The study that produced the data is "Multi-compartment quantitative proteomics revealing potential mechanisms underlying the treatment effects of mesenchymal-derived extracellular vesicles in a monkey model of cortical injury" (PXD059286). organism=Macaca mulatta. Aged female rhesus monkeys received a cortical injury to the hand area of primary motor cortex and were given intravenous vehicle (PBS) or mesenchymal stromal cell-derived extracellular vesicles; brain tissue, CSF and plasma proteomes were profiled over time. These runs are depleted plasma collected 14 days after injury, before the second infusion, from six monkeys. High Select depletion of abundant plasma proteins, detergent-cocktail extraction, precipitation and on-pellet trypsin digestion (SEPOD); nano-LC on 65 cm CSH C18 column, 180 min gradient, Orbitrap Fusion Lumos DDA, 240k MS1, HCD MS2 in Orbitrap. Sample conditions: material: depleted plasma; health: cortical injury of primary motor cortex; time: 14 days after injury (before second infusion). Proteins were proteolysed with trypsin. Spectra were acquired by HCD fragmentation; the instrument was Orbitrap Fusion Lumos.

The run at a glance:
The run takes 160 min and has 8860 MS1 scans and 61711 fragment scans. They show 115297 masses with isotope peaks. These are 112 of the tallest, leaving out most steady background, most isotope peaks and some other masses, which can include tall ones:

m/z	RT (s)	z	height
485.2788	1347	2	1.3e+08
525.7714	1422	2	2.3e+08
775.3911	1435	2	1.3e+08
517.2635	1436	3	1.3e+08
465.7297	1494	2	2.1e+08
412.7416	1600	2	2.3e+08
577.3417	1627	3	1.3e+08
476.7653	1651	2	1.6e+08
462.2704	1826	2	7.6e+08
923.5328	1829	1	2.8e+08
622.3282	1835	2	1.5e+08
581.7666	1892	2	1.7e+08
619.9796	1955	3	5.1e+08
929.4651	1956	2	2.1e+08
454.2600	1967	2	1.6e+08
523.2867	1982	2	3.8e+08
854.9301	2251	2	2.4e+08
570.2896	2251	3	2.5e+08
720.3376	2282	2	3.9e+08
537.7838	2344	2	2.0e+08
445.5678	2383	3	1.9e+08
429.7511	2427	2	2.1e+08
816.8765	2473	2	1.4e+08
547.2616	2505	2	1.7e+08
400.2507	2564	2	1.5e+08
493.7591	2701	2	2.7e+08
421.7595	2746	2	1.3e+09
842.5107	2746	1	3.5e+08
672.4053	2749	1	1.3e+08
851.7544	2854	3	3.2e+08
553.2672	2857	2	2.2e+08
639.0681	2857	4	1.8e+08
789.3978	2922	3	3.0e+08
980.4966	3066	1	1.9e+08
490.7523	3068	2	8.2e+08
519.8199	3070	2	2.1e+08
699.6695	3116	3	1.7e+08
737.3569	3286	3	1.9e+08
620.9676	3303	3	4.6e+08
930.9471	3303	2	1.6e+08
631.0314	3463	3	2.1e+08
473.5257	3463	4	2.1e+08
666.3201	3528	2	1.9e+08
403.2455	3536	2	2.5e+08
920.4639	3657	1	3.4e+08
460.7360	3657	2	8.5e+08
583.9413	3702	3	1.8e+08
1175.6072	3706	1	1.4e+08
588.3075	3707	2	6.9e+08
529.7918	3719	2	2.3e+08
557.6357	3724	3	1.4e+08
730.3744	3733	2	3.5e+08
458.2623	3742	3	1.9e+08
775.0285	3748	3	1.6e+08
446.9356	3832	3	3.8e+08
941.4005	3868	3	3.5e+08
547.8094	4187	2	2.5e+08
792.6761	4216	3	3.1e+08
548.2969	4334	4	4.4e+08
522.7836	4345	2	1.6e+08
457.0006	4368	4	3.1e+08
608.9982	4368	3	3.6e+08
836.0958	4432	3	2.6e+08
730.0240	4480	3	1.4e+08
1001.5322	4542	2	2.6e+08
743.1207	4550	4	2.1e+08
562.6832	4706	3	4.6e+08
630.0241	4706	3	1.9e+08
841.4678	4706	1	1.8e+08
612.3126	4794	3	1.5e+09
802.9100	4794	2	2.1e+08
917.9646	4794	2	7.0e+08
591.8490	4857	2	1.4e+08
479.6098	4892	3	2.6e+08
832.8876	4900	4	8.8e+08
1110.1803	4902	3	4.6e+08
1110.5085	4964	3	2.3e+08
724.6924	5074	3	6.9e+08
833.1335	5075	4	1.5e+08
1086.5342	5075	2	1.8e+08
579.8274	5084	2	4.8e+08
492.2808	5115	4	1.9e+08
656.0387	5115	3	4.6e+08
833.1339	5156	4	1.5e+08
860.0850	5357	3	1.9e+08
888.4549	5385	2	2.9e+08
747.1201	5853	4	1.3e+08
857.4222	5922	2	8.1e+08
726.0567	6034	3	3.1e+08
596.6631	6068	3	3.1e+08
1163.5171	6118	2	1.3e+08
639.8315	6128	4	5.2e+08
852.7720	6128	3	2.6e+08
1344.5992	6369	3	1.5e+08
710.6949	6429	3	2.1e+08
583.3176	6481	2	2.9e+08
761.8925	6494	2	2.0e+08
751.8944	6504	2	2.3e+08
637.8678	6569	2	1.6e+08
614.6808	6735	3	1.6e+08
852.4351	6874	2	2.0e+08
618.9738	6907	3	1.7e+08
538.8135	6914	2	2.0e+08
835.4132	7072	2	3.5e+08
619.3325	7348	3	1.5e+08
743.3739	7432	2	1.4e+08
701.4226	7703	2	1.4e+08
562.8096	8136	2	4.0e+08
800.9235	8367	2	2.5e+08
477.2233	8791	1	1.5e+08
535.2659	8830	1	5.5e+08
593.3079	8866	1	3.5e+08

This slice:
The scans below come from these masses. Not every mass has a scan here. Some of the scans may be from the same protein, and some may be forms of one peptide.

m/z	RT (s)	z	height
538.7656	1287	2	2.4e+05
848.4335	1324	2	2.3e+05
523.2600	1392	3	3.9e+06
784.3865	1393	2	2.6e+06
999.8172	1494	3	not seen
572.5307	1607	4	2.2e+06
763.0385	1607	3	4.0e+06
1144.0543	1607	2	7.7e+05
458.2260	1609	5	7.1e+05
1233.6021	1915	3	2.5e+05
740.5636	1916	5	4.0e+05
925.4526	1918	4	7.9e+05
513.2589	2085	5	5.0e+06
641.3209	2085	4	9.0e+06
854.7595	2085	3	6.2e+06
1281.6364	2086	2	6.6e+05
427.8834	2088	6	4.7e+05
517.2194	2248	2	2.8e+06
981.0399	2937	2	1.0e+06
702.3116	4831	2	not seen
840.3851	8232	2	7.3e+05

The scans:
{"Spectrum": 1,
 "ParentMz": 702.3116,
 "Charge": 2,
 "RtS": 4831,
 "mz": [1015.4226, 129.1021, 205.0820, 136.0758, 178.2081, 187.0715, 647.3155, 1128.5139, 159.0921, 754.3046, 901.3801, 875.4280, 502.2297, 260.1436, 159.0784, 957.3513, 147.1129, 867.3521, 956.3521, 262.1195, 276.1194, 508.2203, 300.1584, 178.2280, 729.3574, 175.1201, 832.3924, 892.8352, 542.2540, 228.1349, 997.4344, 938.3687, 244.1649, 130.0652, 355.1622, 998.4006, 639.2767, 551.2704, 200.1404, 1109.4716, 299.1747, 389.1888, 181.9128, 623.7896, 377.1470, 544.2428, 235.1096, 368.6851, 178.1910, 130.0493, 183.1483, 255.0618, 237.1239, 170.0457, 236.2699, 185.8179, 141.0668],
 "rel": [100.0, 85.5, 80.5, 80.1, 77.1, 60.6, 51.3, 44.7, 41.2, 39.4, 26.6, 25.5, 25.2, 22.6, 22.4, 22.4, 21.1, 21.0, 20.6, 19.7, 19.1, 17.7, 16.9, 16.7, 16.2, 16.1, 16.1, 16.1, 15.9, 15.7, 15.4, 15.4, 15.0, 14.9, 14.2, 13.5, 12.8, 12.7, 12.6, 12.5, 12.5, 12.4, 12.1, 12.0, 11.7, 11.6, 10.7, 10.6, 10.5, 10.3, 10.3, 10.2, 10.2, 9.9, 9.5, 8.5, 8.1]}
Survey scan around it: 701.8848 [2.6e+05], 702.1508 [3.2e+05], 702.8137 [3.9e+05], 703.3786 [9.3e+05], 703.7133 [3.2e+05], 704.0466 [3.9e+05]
Assigned peaks: 205.0820 y2 +DA | 276.1194 y3 +A | 260.1436 b2 +MK | 389.1888 b3 +E | 639.2767 b5 +SY | 754.3046 b6 +D | 901.3801 b7 +F | 1015.4226 b8 +N | 508.2203 b8++ | 1128.5139 b9 +L | 187.0715 y2-H2O | 997.4344 y9-H2O | 998.4006 b8-NH3 | 299.1747 int(NLA) | 300.1584 int(LAD) | 377.1470 int(DFN) | 136.0758 immonium Y
Assignment: MKESYDFNLADA
Estimated probability: 99%

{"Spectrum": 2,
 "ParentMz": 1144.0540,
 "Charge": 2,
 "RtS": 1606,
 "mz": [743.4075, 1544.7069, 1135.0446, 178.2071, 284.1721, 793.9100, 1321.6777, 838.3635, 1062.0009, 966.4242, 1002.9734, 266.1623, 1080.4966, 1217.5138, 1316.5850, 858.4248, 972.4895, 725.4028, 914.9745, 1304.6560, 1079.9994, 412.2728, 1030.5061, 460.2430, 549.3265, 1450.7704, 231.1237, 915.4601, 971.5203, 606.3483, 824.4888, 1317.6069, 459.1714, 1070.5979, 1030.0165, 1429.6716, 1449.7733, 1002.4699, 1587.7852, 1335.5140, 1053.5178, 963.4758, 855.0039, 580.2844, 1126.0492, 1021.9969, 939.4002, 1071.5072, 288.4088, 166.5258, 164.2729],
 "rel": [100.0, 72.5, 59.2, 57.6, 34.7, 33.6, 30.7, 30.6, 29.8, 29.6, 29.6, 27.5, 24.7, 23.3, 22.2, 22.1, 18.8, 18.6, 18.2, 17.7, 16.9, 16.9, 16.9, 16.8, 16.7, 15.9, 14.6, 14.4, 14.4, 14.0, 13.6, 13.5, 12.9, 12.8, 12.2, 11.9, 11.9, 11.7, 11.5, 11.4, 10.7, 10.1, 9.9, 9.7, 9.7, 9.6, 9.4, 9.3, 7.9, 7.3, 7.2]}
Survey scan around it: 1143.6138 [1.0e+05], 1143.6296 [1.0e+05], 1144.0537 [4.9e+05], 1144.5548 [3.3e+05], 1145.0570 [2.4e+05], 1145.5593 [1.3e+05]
Assigned peaks: 284.1721 y2 +HK | 412.2728 y3 +K | 549.3265 y4 +H | 606.3483 y5 +G | 743.4075 y6 +H | 858.4248 y7 +D | 971.5203 y8 +L | 1070.5979 y9 +V | 1321.6777 y12 +GGH | 1449.7733 y13 +Q | 793.9100 y14++ +H | 914.9745 y16++ +LE | 972.4895 y17++ +D | 1030.0165 y18++ +D | 459.1714 b4 | 838.3635 b7 +LEH | 966.4242 b8 +Q | 1217.5138 b11 +GGH | 1316.5850 b12 +V | 1429.6716 b13 +L | 1544.7069 b14 +D | 1002.4699 b18++ | 266.1623 y2-H2O | 1304.6560 y12-NH3 | 963.4758 y17-H2O++ | 1062.0009 b19-H2O++ | 1135.0446 parent-H2O++ | 460.2430 int(HGHK) | 1450.7704 y13 isotope
Assignment: LDDDLEHQGGHVLDHGHKHK
Estimated probability: 99%

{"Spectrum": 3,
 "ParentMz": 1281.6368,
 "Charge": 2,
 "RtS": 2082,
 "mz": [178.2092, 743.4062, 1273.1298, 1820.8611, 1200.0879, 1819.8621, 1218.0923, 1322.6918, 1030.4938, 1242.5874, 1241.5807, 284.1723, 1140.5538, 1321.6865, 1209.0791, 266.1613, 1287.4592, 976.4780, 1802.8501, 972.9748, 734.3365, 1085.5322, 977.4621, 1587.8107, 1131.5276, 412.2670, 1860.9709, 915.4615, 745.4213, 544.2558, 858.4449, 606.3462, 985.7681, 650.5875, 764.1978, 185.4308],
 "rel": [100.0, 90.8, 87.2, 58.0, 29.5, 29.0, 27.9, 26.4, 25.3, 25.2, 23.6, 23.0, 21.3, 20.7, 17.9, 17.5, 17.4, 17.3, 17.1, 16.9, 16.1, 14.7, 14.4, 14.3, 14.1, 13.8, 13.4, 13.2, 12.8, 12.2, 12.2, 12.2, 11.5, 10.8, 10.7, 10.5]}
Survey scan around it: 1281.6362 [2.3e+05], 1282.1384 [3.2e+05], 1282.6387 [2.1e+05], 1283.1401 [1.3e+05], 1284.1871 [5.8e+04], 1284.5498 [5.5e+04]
Relative to scan 2, the neutral mass is about 275.17 Da heavier. Recurring here: scan 2's y2, y3, y5, y6 and y12. Moved by the same mass: that scan's b4 to 734.3365 (b6 here), b8 to 1241.5807 (b10 here), b14 to 1819.8621 (b16 here).
Assigned peaks: 284.1723 y2 +HK | 412.2670 y3 +K | 606.3462 y5 +GH | 743.4062 y6 +H | 1321.6865 y12 | 734.3365 b6 | 1241.5807 b10 | 1819.8621 b16 | 266.1613 y2-H2O | 1802.8501 b16-NH3 | 1273.1298 parent-NH3++ | 1242.5874 b10 isotope | 1322.6918 y12 isotope | 1820.8611 b16 isotope
Assignment: FKLDDDLEHQGGHVLDHGHKHK
Estimated probability: 90%

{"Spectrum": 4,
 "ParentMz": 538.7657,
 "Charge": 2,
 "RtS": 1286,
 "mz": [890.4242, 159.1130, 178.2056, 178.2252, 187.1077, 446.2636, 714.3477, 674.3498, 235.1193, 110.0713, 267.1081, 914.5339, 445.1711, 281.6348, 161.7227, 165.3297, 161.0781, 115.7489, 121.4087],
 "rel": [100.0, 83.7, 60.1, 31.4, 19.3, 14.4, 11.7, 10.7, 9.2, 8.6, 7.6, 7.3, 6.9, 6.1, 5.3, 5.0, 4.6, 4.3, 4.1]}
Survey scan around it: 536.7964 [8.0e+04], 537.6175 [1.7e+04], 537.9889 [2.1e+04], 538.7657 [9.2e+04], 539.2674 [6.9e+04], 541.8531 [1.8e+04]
Assigned peaks: 446.2636 y4 | 674.3498 y6 +NN | 890.4242 y8 +SE | 187.1077 b2 +SV | 159.1130 a2 | 445.1711 int(SENN)
Assignment: SVSENNPTTK
Estimated probability: 90%

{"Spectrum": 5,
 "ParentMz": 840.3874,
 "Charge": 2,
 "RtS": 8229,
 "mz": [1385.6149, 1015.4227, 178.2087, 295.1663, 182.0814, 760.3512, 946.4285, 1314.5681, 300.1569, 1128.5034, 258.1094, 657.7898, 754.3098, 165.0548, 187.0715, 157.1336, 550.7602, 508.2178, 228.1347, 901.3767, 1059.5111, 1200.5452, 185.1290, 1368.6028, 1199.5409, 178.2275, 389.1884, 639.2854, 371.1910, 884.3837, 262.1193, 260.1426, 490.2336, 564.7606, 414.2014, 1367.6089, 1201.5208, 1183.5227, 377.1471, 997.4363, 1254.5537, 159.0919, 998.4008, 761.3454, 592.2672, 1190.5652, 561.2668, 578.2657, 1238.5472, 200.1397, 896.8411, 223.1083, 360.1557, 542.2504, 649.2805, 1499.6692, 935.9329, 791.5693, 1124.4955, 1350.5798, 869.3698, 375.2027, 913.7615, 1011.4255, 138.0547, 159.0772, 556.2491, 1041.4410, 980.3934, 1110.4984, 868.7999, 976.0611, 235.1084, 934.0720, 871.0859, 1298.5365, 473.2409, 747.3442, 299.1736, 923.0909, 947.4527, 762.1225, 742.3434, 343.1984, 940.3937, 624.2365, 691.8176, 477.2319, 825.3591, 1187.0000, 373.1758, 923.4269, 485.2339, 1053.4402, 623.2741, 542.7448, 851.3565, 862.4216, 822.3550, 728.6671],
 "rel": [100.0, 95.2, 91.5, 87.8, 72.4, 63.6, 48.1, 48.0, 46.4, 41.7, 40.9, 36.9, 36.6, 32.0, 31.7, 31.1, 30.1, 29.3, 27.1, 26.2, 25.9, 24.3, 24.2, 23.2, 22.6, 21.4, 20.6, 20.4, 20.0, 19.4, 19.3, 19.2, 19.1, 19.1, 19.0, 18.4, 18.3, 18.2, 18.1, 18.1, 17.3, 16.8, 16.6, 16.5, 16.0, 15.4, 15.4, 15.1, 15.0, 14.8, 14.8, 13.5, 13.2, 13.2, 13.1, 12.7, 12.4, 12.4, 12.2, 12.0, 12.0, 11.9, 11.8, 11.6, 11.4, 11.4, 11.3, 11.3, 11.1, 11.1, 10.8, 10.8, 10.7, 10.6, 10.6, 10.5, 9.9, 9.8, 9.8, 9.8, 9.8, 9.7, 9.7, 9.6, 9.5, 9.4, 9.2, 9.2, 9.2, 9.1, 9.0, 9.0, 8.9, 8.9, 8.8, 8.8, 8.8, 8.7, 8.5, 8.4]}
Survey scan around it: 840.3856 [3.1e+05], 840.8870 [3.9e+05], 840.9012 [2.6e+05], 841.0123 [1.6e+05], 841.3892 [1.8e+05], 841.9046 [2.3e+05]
Relative to scan 1, this peptide measures about 276.15 Da heavier. The peaks in common include that scan's b2, b3, b5, b6, b7, b8, b8++ and b9.
Assigned peaks: 182.0814 y1 +Y | 295.1663 y2 +L | 260.1426 b2 +MK | 389.1884 b3 +E | 639.2854 b5 +SY | 754.3098 b6 +D | 901.3767 b7 +F | 1015.4227 b8 +N | 508.2178 b8++ | 1128.5034 b9 +L | 564.7606 b9++ | 1199.5409 b10 +A | 1314.5681 b11 +D | 657.7898 b11++ | 1385.6149 b12 +A | 998.4008 b8-NH3 | 1110.4984 b9-H2O | 556.2491 b9-NH3++ | 649.2805 b11-NH3++ | 1367.6089 b12-H2O | 1368.6028 b12-NH3 | 258.1094 int(ADA) | 299.1736 int(NLA) | 300.1569 int(LAD) | 371.1910 int(LADA) | 375.2027 int(FNL) | 377.1471 int(DFN) | 414.2014 int(NLAD) | 490.2336 int(DFNL) | 1200.5452 b10 isotope
Assignment: MKESYDFNLADALY
Estimated probability: 99%

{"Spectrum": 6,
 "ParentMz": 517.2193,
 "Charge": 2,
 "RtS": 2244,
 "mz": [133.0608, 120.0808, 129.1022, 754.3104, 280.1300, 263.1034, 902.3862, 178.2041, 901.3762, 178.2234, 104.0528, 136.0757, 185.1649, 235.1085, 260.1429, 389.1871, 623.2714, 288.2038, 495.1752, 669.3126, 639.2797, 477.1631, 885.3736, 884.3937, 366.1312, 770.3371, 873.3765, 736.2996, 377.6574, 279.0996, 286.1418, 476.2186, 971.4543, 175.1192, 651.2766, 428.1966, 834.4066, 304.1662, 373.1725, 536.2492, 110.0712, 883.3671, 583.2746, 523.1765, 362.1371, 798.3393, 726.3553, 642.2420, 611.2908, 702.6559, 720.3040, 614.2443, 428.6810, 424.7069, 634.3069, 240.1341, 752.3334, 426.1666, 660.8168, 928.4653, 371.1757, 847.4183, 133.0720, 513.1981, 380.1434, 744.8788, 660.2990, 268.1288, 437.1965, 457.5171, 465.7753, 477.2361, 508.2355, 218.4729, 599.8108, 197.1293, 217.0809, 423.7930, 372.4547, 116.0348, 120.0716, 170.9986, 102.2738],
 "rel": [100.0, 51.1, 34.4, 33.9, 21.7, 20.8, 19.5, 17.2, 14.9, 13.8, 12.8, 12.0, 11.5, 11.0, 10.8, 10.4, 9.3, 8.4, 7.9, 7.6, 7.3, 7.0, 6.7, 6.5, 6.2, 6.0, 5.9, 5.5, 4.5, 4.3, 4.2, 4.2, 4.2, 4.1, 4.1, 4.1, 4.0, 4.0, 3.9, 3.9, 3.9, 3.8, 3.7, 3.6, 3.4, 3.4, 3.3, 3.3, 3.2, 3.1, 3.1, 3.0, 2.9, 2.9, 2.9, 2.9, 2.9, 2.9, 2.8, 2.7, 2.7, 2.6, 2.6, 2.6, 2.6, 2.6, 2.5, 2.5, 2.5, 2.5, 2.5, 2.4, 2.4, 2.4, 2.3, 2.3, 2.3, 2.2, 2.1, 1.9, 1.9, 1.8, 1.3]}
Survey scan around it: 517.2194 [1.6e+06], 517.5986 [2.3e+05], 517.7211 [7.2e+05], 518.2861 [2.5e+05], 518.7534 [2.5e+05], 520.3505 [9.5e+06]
Relative to scan 1, this peptide measures about 370.18 Da lighter. Recurring here: that scan's b2, b3, b5, b6 and b7.
Assigned peaks: 133.0608 y1 +N | 280.1300 y2 +F | 902.3862 y7 | 260.1429 b2 +MK | 389.1871 b3 +E | 476.2186 b4 +S | 639.2797 b5 +Y | 754.3104 b6 +D | 377.6574 b6++ | 901.3762 b7 +F | 116.0348 y1-NH3 | 263.1034 y2-NH3 | 885.3736 y7-NH3 | 371.1757 b3-H2O | 736.2996 b6-H2O | 883.3671 b7-H2O | 873.3765 a7 | 217.0809 int(ES) | 279.0996 int(YD) | 362.1371 int(ESY-H2O) | 366.1312 int(SYD) | 380.1434 int(ESY) | 426.1666 int(YDF) | 495.1752 int(ESYD) | 513.1981 int(SYDF) | 104.0528 immonium M | 120.0808 immonium F | 136.0757 immonium Y
Assignment: MKESYDFN
Estimated probability: 99%

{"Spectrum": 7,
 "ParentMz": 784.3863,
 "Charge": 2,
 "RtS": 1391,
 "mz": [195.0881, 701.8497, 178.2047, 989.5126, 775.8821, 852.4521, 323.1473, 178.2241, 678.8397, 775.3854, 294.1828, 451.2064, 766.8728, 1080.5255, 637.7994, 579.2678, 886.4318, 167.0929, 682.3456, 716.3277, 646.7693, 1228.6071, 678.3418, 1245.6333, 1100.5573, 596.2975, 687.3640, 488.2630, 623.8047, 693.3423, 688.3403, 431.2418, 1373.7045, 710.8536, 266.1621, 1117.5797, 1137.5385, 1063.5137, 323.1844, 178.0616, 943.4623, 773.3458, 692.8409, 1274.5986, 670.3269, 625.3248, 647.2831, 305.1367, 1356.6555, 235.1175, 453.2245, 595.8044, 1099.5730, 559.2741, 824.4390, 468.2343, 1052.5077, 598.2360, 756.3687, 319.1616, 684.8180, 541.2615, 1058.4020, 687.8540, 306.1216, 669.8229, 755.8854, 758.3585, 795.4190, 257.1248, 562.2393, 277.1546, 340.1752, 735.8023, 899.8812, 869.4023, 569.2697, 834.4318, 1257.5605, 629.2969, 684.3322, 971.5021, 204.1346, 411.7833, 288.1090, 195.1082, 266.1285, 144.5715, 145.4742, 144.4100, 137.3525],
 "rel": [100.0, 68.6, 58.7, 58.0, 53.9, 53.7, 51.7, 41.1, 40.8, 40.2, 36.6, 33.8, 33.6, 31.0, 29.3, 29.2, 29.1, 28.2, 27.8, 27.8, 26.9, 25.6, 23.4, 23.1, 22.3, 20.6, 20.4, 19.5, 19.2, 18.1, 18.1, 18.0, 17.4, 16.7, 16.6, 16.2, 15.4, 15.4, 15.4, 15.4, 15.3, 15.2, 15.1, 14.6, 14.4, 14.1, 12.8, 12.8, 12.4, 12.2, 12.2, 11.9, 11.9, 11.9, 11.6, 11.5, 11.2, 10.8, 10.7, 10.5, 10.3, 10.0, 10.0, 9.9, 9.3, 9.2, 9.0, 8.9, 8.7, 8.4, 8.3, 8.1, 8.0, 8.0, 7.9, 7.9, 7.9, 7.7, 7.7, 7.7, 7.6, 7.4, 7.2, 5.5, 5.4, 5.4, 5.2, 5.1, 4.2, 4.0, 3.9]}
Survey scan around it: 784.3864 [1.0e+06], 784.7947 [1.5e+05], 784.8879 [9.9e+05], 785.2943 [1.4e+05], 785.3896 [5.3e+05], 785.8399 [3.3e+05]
Assigned peaks: 294.1828 y2 +KF | 431.2418 y3 +H | 488.2630 y4 +G | 625.3248 y5 +H | 682.3456 y6 +G | 795.4190 y7 +L | 852.4521 y8 +G | 989.5126 y9 +H | 1117.5797 y10 +Q | 1245.6333 y11 +Q | 1373.7045 y12 +Q | 755.8854 y13++ +H | 195.0881 b2 +GH | 323.1473 b3 +Q | 451.2064 b4 +Q | 579.2678 b5 +Q | 716.3277 b6 +H | 773.3458 b7 +G | 886.4318 b8 +L | 943.4623 b9 +G | 1080.5255 b10 +H | 1137.5385 b11 +G | 569.2697 b11++ | 1274.5986 b12 +H | 637.7994 b12++ | 701.8497 b13++ +K | 277.1546 y2-NH3 | 1100.5573 y10-NH3 | 1228.6071 y11-NH3 | 1356.6555 y12-NH3 | 678.8397 y12-NH3++ | 305.1367 b3-H2O | 306.1216 b3-NH3 | 562.2393 b5-NH3 | 869.4023 b8-NH3 | 1257.5605 b12-NH3 | 629.2969 b12-NH3++ | 692.8409 b13-H2O++ | 693.3423 b13-NH3++ | 167.0929 a2 | 775.3854 parent-H2O++ | 775.8821 parent-NH3++ | 257.1248 int(QQ) | 266.1285 int(HQ) | 266.1621 int(HK) | 323.1844 int(GHK)
Assignment: GHQQQHGLGHGHKF
Estimated probability: 99%

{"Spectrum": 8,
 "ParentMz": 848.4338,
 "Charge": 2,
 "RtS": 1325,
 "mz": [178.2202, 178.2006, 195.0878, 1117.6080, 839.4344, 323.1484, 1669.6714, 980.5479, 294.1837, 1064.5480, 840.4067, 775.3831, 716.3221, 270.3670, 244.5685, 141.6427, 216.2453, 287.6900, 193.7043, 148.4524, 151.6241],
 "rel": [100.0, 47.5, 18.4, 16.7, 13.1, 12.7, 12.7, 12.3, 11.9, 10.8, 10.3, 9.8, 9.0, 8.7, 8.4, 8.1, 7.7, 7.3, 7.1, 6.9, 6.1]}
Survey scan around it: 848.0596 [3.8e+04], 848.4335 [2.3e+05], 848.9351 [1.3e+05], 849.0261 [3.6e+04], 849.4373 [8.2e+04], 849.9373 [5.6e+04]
Relative to scan 7, this peptide measures about 128.10 Da heavier. Shared peaks include scan 7's b2, b3 and b6. Shifted by that mass: that scan's y8 to 980.5479 (y9 here), y9 to 1117.6080 (y10 here).
Assigned peaks: 294.1837 y2 +FK | 980.5479 y9 | 1117.6080 y10 +H | 195.0878 b2 +GH | 323.1484 b3 +Q | 716.3221 b6 +QQH | 775.3831 b14++ | 839.4344 parent-H2O++
Assignment: GHQQQHGLGHGHKFK
Estimated probability: 90%

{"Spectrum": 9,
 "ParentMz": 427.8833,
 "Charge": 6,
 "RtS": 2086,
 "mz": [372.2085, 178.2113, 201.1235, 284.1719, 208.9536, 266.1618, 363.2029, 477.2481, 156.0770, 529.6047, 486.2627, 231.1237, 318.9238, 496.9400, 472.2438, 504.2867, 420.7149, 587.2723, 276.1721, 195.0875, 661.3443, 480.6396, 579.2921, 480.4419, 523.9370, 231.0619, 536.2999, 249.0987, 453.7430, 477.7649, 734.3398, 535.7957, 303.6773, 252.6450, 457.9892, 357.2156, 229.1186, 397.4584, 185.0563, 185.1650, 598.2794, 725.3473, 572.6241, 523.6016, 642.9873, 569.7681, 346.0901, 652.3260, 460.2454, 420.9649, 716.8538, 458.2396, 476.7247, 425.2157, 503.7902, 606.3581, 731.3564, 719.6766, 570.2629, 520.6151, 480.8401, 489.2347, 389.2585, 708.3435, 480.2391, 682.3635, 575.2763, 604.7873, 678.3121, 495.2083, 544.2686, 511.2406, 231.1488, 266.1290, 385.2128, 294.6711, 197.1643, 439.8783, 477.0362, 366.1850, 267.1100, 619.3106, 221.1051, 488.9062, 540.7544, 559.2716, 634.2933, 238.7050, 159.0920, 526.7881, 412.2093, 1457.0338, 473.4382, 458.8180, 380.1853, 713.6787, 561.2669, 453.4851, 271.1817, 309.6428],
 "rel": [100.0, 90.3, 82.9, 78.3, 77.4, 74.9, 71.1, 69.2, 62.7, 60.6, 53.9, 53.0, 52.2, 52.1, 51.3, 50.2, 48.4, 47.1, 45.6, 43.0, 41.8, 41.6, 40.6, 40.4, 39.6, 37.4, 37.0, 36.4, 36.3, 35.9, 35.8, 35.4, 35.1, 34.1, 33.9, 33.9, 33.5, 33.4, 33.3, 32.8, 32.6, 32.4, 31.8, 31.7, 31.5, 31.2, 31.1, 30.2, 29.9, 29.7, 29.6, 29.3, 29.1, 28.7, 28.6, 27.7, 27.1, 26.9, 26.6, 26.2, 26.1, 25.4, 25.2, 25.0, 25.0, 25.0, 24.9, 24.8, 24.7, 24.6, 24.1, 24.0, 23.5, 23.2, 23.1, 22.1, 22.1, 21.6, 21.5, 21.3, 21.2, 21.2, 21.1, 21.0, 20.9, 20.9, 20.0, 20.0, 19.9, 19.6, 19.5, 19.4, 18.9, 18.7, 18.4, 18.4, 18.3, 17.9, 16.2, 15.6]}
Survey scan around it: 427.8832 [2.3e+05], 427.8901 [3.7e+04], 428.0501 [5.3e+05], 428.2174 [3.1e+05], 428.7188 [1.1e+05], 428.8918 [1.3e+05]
Same neutral mass as scan 3, at another charge and at about the same time. The peaks in common include scan 3's b6, y2 and y5.
Assigned peaks: 284.1719 y2 +HK | 606.3581 y5 +GHK | 303.6773 y5++ | 372.2085 y6++ +H | 486.2627 y8++ +LD | 535.7957 y9++ +V | 661.3443 y12++ +GGH | 529.6047 y14+++ +HQ | 572.6241 y15+++ +E | 725.3473 y19+++ | 276.1721 b2 +FK | 389.2585 b3 +L | 504.2867 b4 +D | 252.6450 b4++ | 619.3106 b5 +D | 734.3398 b6 +D | 678.3121 b12++ | 266.1618 y2-H2O | 420.7149 y7-H2O++ | 526.7881 y9-H2O++ | 716.8538 y13-NH3++ | 346.0901 int(DDD) | 357.2156 int(KLD) | 460.2454 int(HGHK) | 472.2438 int(KLDD) | 536.2999 y9++ isotope
Assignment: FKLDDDLEHQGGHVLDHGHKHK
Estimated probability: 99%

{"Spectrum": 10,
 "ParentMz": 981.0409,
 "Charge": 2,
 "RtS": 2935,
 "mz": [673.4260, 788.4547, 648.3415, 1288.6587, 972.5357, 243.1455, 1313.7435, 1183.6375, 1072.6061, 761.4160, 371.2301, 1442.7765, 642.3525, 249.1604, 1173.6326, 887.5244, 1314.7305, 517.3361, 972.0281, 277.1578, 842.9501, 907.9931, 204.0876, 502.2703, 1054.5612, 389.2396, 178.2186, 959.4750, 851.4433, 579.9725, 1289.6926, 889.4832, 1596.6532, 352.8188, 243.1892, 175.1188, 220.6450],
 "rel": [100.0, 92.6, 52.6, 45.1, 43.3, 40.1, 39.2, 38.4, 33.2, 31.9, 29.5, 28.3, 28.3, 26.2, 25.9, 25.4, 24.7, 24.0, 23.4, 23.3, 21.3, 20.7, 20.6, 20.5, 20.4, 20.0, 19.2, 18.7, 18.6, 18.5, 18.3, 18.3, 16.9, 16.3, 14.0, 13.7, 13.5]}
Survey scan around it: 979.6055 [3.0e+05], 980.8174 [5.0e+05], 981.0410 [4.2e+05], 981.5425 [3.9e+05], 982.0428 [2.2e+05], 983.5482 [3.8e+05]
Assigned peaks: 389.2396 y3 +EIK | 517.3361 y4 +K | 673.4260 y6 +GV | 277.1578 b2 +YL | 648.3415 b5 +NKE | 761.4160 b6 +I | 889.4832 b7 +Q | 502.2703 b8++ +N | 1173.6326 b10 +AV | 371.2301 y3-H2O | 249.1604 a2 | 972.0281 parent-NH3++ | 972.5357 parent-NH3++ isotope
Assignment: YLNKEIQNAVNGVKEIK isolated at M+1
Estimated probability: 85%

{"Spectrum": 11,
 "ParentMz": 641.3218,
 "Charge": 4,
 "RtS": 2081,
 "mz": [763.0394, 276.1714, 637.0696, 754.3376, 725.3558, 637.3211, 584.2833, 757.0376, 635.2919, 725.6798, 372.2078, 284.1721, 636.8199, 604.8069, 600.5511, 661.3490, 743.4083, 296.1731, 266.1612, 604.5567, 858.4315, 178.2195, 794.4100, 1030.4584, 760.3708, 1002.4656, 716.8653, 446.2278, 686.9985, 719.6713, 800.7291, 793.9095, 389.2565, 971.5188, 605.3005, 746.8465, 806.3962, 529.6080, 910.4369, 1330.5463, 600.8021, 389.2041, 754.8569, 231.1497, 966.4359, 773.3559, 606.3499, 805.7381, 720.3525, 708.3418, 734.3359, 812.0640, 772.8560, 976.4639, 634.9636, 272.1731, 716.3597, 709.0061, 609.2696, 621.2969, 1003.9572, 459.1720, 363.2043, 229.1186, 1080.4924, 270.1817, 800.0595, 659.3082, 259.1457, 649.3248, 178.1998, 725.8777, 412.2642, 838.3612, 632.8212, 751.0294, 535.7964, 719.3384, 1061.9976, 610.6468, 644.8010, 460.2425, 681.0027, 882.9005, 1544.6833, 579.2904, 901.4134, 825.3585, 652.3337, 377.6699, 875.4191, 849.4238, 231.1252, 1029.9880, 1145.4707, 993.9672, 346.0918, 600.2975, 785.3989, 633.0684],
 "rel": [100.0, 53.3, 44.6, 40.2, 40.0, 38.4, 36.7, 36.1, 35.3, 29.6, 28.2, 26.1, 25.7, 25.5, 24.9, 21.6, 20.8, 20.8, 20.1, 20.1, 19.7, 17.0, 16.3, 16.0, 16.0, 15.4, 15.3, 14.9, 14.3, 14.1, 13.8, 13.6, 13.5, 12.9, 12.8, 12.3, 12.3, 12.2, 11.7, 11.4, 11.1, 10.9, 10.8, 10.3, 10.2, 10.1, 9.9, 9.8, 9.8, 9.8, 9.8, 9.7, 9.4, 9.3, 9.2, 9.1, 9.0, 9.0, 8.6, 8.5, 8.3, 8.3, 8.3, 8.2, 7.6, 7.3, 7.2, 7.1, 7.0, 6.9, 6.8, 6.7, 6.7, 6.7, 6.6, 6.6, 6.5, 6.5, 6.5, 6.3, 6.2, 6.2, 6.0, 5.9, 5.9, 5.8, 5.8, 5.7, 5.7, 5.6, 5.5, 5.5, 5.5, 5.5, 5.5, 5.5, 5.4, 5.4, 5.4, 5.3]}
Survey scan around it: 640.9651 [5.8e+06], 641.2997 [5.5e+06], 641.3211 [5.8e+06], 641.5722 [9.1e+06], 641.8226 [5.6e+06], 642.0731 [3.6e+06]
Same neutral mass as scan 3, in a different charge state and at about the same time. The peaks in common include that scan's b6, y2, y3, y5 and y6.
Assigned peaks: 284.1721 y2 +HK | 412.2642 y3 +K | 606.3499 y5 +GH | 743.4083 y6 +H | 372.2078 y6++ | 858.4315 y7 +D | 971.5188 y8 +L | 535.7964 y9++ +V | 661.3490 y12++ +GGH | 793.9095 y14++ +HQ | 529.6080 y14+++ | 1029.9880 y18++ | 686.9985 y18+++ | 763.0394 y20+++ +LD | 805.7381 y21+++ +K | 604.5567 y21++++ | 276.1714 b2 +FK | 389.2565 b3 +L | 734.3359 b6 +DDD | 976.4639 b8 +LE | 621.2969 b10++ +HQ | 746.8465 b13++ +GGH | 910.4369 b16++ +VLD | 760.3708 b20+++ | 266.1612 y2-H2O | 716.8653 y13-NH3++ | 785.3989 y14-NH3++ | 849.4238 y15-H2O++ | 259.1457 b2-NH3 | 636.8199 parent-H2O++++ | 637.0696 parent-NH3++++ | 229.1186 int(LD) | 346.0918 int(DDD) | 459.1720 int(LDDD) | 460.2425 int(HGHK) | 604.8069 y21++++ isotope | 637.3211 parent-NH3++++ isotope | 794.4100 y14++ isotope
Assignment: FKLDDDLEHQGGHVLDHGHKHK
Estimated probability: 99%

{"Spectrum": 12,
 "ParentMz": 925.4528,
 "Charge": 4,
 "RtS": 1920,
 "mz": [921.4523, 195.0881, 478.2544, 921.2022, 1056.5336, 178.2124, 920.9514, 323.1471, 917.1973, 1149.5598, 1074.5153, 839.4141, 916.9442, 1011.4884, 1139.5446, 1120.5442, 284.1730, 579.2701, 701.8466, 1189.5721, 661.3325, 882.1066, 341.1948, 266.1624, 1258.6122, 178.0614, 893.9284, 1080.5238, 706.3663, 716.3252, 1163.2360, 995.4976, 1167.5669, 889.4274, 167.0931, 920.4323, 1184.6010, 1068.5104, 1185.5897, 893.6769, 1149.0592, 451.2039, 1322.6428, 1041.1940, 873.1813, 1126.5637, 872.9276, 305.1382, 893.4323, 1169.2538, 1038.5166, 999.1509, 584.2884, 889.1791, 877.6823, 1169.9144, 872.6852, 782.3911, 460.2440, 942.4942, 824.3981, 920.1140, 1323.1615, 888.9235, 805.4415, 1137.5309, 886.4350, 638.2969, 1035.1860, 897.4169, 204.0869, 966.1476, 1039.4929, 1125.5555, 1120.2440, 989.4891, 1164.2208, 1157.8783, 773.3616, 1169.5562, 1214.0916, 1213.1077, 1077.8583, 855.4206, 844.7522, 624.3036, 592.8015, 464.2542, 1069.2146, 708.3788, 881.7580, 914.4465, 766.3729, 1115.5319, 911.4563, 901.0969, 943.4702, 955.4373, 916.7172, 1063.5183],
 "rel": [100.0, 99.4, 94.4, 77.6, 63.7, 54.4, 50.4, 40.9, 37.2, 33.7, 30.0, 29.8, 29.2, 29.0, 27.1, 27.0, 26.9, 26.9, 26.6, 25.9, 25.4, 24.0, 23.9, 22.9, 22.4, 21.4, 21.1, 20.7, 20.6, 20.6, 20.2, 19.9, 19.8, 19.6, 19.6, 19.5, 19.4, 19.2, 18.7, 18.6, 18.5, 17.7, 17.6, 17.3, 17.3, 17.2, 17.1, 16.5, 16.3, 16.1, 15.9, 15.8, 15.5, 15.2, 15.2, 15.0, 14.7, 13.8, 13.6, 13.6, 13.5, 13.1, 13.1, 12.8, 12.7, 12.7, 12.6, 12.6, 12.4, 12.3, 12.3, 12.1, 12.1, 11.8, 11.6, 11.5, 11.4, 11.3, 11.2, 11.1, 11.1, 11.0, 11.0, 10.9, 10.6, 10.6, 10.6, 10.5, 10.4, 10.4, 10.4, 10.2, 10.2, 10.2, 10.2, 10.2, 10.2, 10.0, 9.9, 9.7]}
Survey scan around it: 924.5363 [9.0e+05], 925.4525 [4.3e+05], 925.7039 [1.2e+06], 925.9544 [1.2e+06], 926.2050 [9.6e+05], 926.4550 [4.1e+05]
Compared with scan 8, the neutral mass is about 2002.93 Da heavier. Shared peaks include that scan's b2, b3 and b6.
Assigned peaks: 284.1730 y2 +HK | 341.1948 y3 +G | 478.2544 y4 +H | 706.3663 y6 +LD | 805.4415 y7 +V | 942.4942 y8 +H | 1056.5336 y10 +GG | 1184.6010 y11 +Q | 592.8015 y11++ | 661.3325 y12++ +H | 782.3911 y14++ +LE | 897.4169 y16++ +DD | 1011.4884 y18++ +LD | 1149.0592 y20++ +FK | 766.3729 y20+++ | 1213.1077 y21++ +K | 195.0881 b2 +GH | 323.1471 b3 +Q | 451.2039 b4 +Q | 579.2701 b5 +Q | 716.3252 b6 +H | 886.4350 b8 +GL | 1080.5238 b10 +GH | 1137.5309 b11 +G | 701.8466 b13++ +HK | 1068.5104 b19++ | 1189.5721 b21++ +LE | 881.7580 b23+++ +HQ | 1074.5153 b29+++ | 266.1624 y2-H2O | 460.2440 y4-H2O | 1038.5166 y10-H2O | 1167.5669 y11-NH3 | 584.2884 y11-NH3++ | 305.1382 b3-H2O | 167.0931 a2 | 920.9514 parent-H2O++++ | 921.2022 parent-NH3++++ | 921.4523 parent-NH3++++ isotope | 1149.5598 y20++ isotope
Assignment: GHQQQHGLGHGHKFKLDDDLEHQGGHVLDHGHK
Estimated probability: 99%

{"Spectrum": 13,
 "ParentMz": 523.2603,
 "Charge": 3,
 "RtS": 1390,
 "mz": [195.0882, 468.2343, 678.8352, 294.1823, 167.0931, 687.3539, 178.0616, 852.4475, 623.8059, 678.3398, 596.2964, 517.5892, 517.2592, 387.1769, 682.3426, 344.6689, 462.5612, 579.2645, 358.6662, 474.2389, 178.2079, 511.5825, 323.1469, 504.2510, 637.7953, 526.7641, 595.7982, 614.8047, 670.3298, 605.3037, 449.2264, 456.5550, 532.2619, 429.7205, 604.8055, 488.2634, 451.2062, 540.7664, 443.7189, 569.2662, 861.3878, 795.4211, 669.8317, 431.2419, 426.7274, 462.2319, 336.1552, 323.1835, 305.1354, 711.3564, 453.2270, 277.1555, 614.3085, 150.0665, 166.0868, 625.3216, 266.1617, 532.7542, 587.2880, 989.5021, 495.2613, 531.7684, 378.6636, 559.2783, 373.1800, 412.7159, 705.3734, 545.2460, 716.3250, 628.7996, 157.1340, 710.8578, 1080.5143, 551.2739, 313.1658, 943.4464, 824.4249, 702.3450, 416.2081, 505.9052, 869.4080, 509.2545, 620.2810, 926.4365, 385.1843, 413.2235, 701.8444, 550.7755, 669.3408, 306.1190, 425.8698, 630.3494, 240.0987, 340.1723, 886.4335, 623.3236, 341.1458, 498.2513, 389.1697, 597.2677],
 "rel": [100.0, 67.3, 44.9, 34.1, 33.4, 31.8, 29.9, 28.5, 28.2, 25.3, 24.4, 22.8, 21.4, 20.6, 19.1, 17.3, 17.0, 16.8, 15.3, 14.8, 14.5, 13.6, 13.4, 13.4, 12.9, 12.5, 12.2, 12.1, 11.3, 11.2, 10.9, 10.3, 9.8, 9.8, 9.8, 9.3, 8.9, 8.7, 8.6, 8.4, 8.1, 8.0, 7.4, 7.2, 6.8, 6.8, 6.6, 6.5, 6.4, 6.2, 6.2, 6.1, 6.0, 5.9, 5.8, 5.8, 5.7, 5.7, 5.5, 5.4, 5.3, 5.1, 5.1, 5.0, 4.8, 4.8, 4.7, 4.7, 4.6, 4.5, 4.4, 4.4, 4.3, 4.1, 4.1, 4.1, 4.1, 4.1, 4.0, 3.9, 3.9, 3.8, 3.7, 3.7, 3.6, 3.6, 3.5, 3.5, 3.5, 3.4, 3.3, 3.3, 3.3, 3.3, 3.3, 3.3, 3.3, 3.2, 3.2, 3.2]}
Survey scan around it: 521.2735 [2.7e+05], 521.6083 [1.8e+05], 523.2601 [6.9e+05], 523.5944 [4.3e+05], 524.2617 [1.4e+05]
The same neutral mass as scan 7, at another charge and at about the same time. Recurring here: scan 7's y2, y3, y4, y5, y6, y7, y8 and y9.
Assigned peaks: 166.0868 y1 +F | 294.1823 y2 +K | 431.2419 y3 +H | 488.2634 y4 +G | 625.3216 y5 +H | 313.1658 y5++ | 682.3426 y6 +G | 795.4211 y7 +L | 852.4475 y8 +G | 426.7274 y8++ | 989.5021 y9 +H | 495.2613 y9++ | 559.2783 y10++ +Q | 623.3236 y11++ +Q | 687.3539 y12++ +Q | 504.2510 y13+++ +H | 195.0882 b2 +GH | 323.1469 b3 +Q | 451.2062 b4 +Q | 579.2645 b5 +Q | 716.3250 b6 +H | 358.6662 b6++ | 387.1769 b7++ +G | 886.4335 b8 +L | 443.7189 b8++ | 943.4464 b9 +G | 1080.5143 b10 +H | 540.7664 b10++ | 569.2662 b11++ +G | 637.7953 b12++ +H | 701.8444 b13++ +K | 277.1555 y2-NH3 | 550.7755 y10-NH3++ | 614.8047 y11-NH3++ | 678.8352 y12-NH3++ | 305.1354 b3-H2O | 306.1190 b3-NH3 | 378.6636 b7-NH3++ | 869.4080 b8-NH3 | 926.4365 b9-NH3 | 628.7996 b12-H2O++ | 167.0931 a2 | 551.2739 a5 | 517.2592 parent-H2O+++ | 517.5892 parent-NH3+++ | 266.1617 int(HK) | 323.1835 int(GHK) | 385.1843 int(QQQ) | 389.1697 int(GHGH) | 702.3450 b13++ isotope
Assignment: GHQQQHGLGHGHKF
Estimated probability: 99%

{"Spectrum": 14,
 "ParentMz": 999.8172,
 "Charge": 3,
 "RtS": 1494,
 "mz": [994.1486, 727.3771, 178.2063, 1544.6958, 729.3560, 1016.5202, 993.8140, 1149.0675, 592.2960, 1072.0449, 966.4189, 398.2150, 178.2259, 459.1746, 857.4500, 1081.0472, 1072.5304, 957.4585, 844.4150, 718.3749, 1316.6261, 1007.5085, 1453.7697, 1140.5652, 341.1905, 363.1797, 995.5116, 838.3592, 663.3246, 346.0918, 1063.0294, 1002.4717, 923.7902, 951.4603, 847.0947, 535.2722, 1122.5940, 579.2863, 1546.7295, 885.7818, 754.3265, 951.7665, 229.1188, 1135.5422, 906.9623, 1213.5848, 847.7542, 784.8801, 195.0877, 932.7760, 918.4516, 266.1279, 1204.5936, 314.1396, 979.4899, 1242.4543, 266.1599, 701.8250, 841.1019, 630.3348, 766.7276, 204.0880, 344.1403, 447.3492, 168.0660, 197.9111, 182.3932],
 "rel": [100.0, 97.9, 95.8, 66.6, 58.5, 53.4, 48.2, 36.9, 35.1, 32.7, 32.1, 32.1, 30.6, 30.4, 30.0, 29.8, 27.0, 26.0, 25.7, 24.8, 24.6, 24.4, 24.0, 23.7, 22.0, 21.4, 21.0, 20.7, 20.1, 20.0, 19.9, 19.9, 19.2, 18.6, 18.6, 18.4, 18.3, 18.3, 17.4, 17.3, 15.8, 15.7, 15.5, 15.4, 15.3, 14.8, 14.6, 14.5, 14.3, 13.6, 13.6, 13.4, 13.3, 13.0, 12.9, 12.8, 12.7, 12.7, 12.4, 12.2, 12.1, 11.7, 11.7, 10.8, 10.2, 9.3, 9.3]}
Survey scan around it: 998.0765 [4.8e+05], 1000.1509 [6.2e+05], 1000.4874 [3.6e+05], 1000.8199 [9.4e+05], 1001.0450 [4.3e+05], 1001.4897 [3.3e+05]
Against scan 2, this peptide measures about 710.34 Da heavier. The peaks in common include scan 2's b4, b7, b8, b14 and b18++. Moved by the same mass, divided by the ion's charge: that scan's y3 to 1122.5940 (y10 here), y14++ to 1149.0675 (y21++ here).
Assigned peaks: 341.1905 y3 +HGK | 398.2150 y4 +G | 535.2722 y5 +H | 592.2960 y6 +G | 729.3560 y7 +H | 857.4500 y8 +K | 1122.5940 y10 +KH | 630.3348 y11++ +H | 727.3771 y13++ +HG | 784.8801 y14++ +D | 1016.5202 y19++ | 1149.0675 y21++ +HQ | 1213.5848 y22++ +E | 229.1188 b2 +LD | 344.1403 b3 +D | 459.1746 b4 +D | 838.3592 b7 +LEH | 966.4189 b8 +Q | 1544.6958 b14 | 1002.4717 b18++ | 979.4899 y18-NH3++ | 1007.5085 y19-H2O++ | 1072.0449 y20-NH3++ | 1140.5652 y21-NH3++ | 1204.5936 y22-H2O++ | 993.8140 parent-H2O+++ | 994.1486 parent-NH3+++ | 195.0877 int(GH) | 266.1599 int(HK)
Assignment: LDDDLEHQGGHVLDHGHKHKHGHGHGK
Estimated probability: 99%

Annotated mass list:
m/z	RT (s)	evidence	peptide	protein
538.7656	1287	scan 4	SVSENNPTTK	KNG1
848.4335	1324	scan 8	GHQQQHGLGHGHKFK	KNG1
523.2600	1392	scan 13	GHQQQHGLGHGHKF	KNG1
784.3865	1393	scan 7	GHQQQHGLGHGHKF	KNG1
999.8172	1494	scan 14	LDDDLEHQGGHVLDHGHKHKHGHGHGK	KNG1
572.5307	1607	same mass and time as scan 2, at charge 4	LDDDLEHQGGHVLDHGHKHK	KNG1
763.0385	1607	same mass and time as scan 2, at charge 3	LDDDLEHQGGHVLDHGHKHK	KNG1
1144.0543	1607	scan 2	LDDDLEHQGGHVLDHGHKHK	KNG1
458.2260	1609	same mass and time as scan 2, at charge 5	LDDDLEHQGGHVLDHGHKHK	KNG1
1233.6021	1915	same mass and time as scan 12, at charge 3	GHQQQHGLGHGHKFKLDDDLEHQGGHVLDHGHK	KNG1
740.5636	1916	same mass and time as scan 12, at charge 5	GHQQQHGLGHGHKFKLDDDLEHQGGHVLDHGHK	KNG1
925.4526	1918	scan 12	GHQQQHGLGHGHKFKLDDDLEHQGGHVLDHGHK	KNG1
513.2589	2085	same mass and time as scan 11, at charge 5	FKLDDDLEHQGGHVLDHGHKHK	KNG1
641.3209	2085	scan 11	FKLDDDLEHQGGHVLDHGHKHK	KNG1
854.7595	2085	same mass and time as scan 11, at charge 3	FKLDDDLEHQGGHVLDHGHKHK	KNG1
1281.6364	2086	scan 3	FKLDDDLEHQGGHVLDHGHKHK	KNG1
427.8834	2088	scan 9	FKLDDDLEHQGGHVLDHGHKHK	KNG1
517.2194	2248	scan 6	MKESYDFN	KNG1
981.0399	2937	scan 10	YLNKEIQNAVNGVKEIK isolated at M+1	CLU
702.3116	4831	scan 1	MKESYDFNLADA	KNG1
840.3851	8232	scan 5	MKESYDFNLADALY	KNG1

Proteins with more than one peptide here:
- Scans 1, 2, 3, 4, 5, 6, 7, 8, 9, 11, 12, 13 and 14: 10 peptides of Cystatin kininogen-type domain-containing protein (KNG1, G7MK69). These scans cover residues 464-505 and 621-644 of its 644 residues.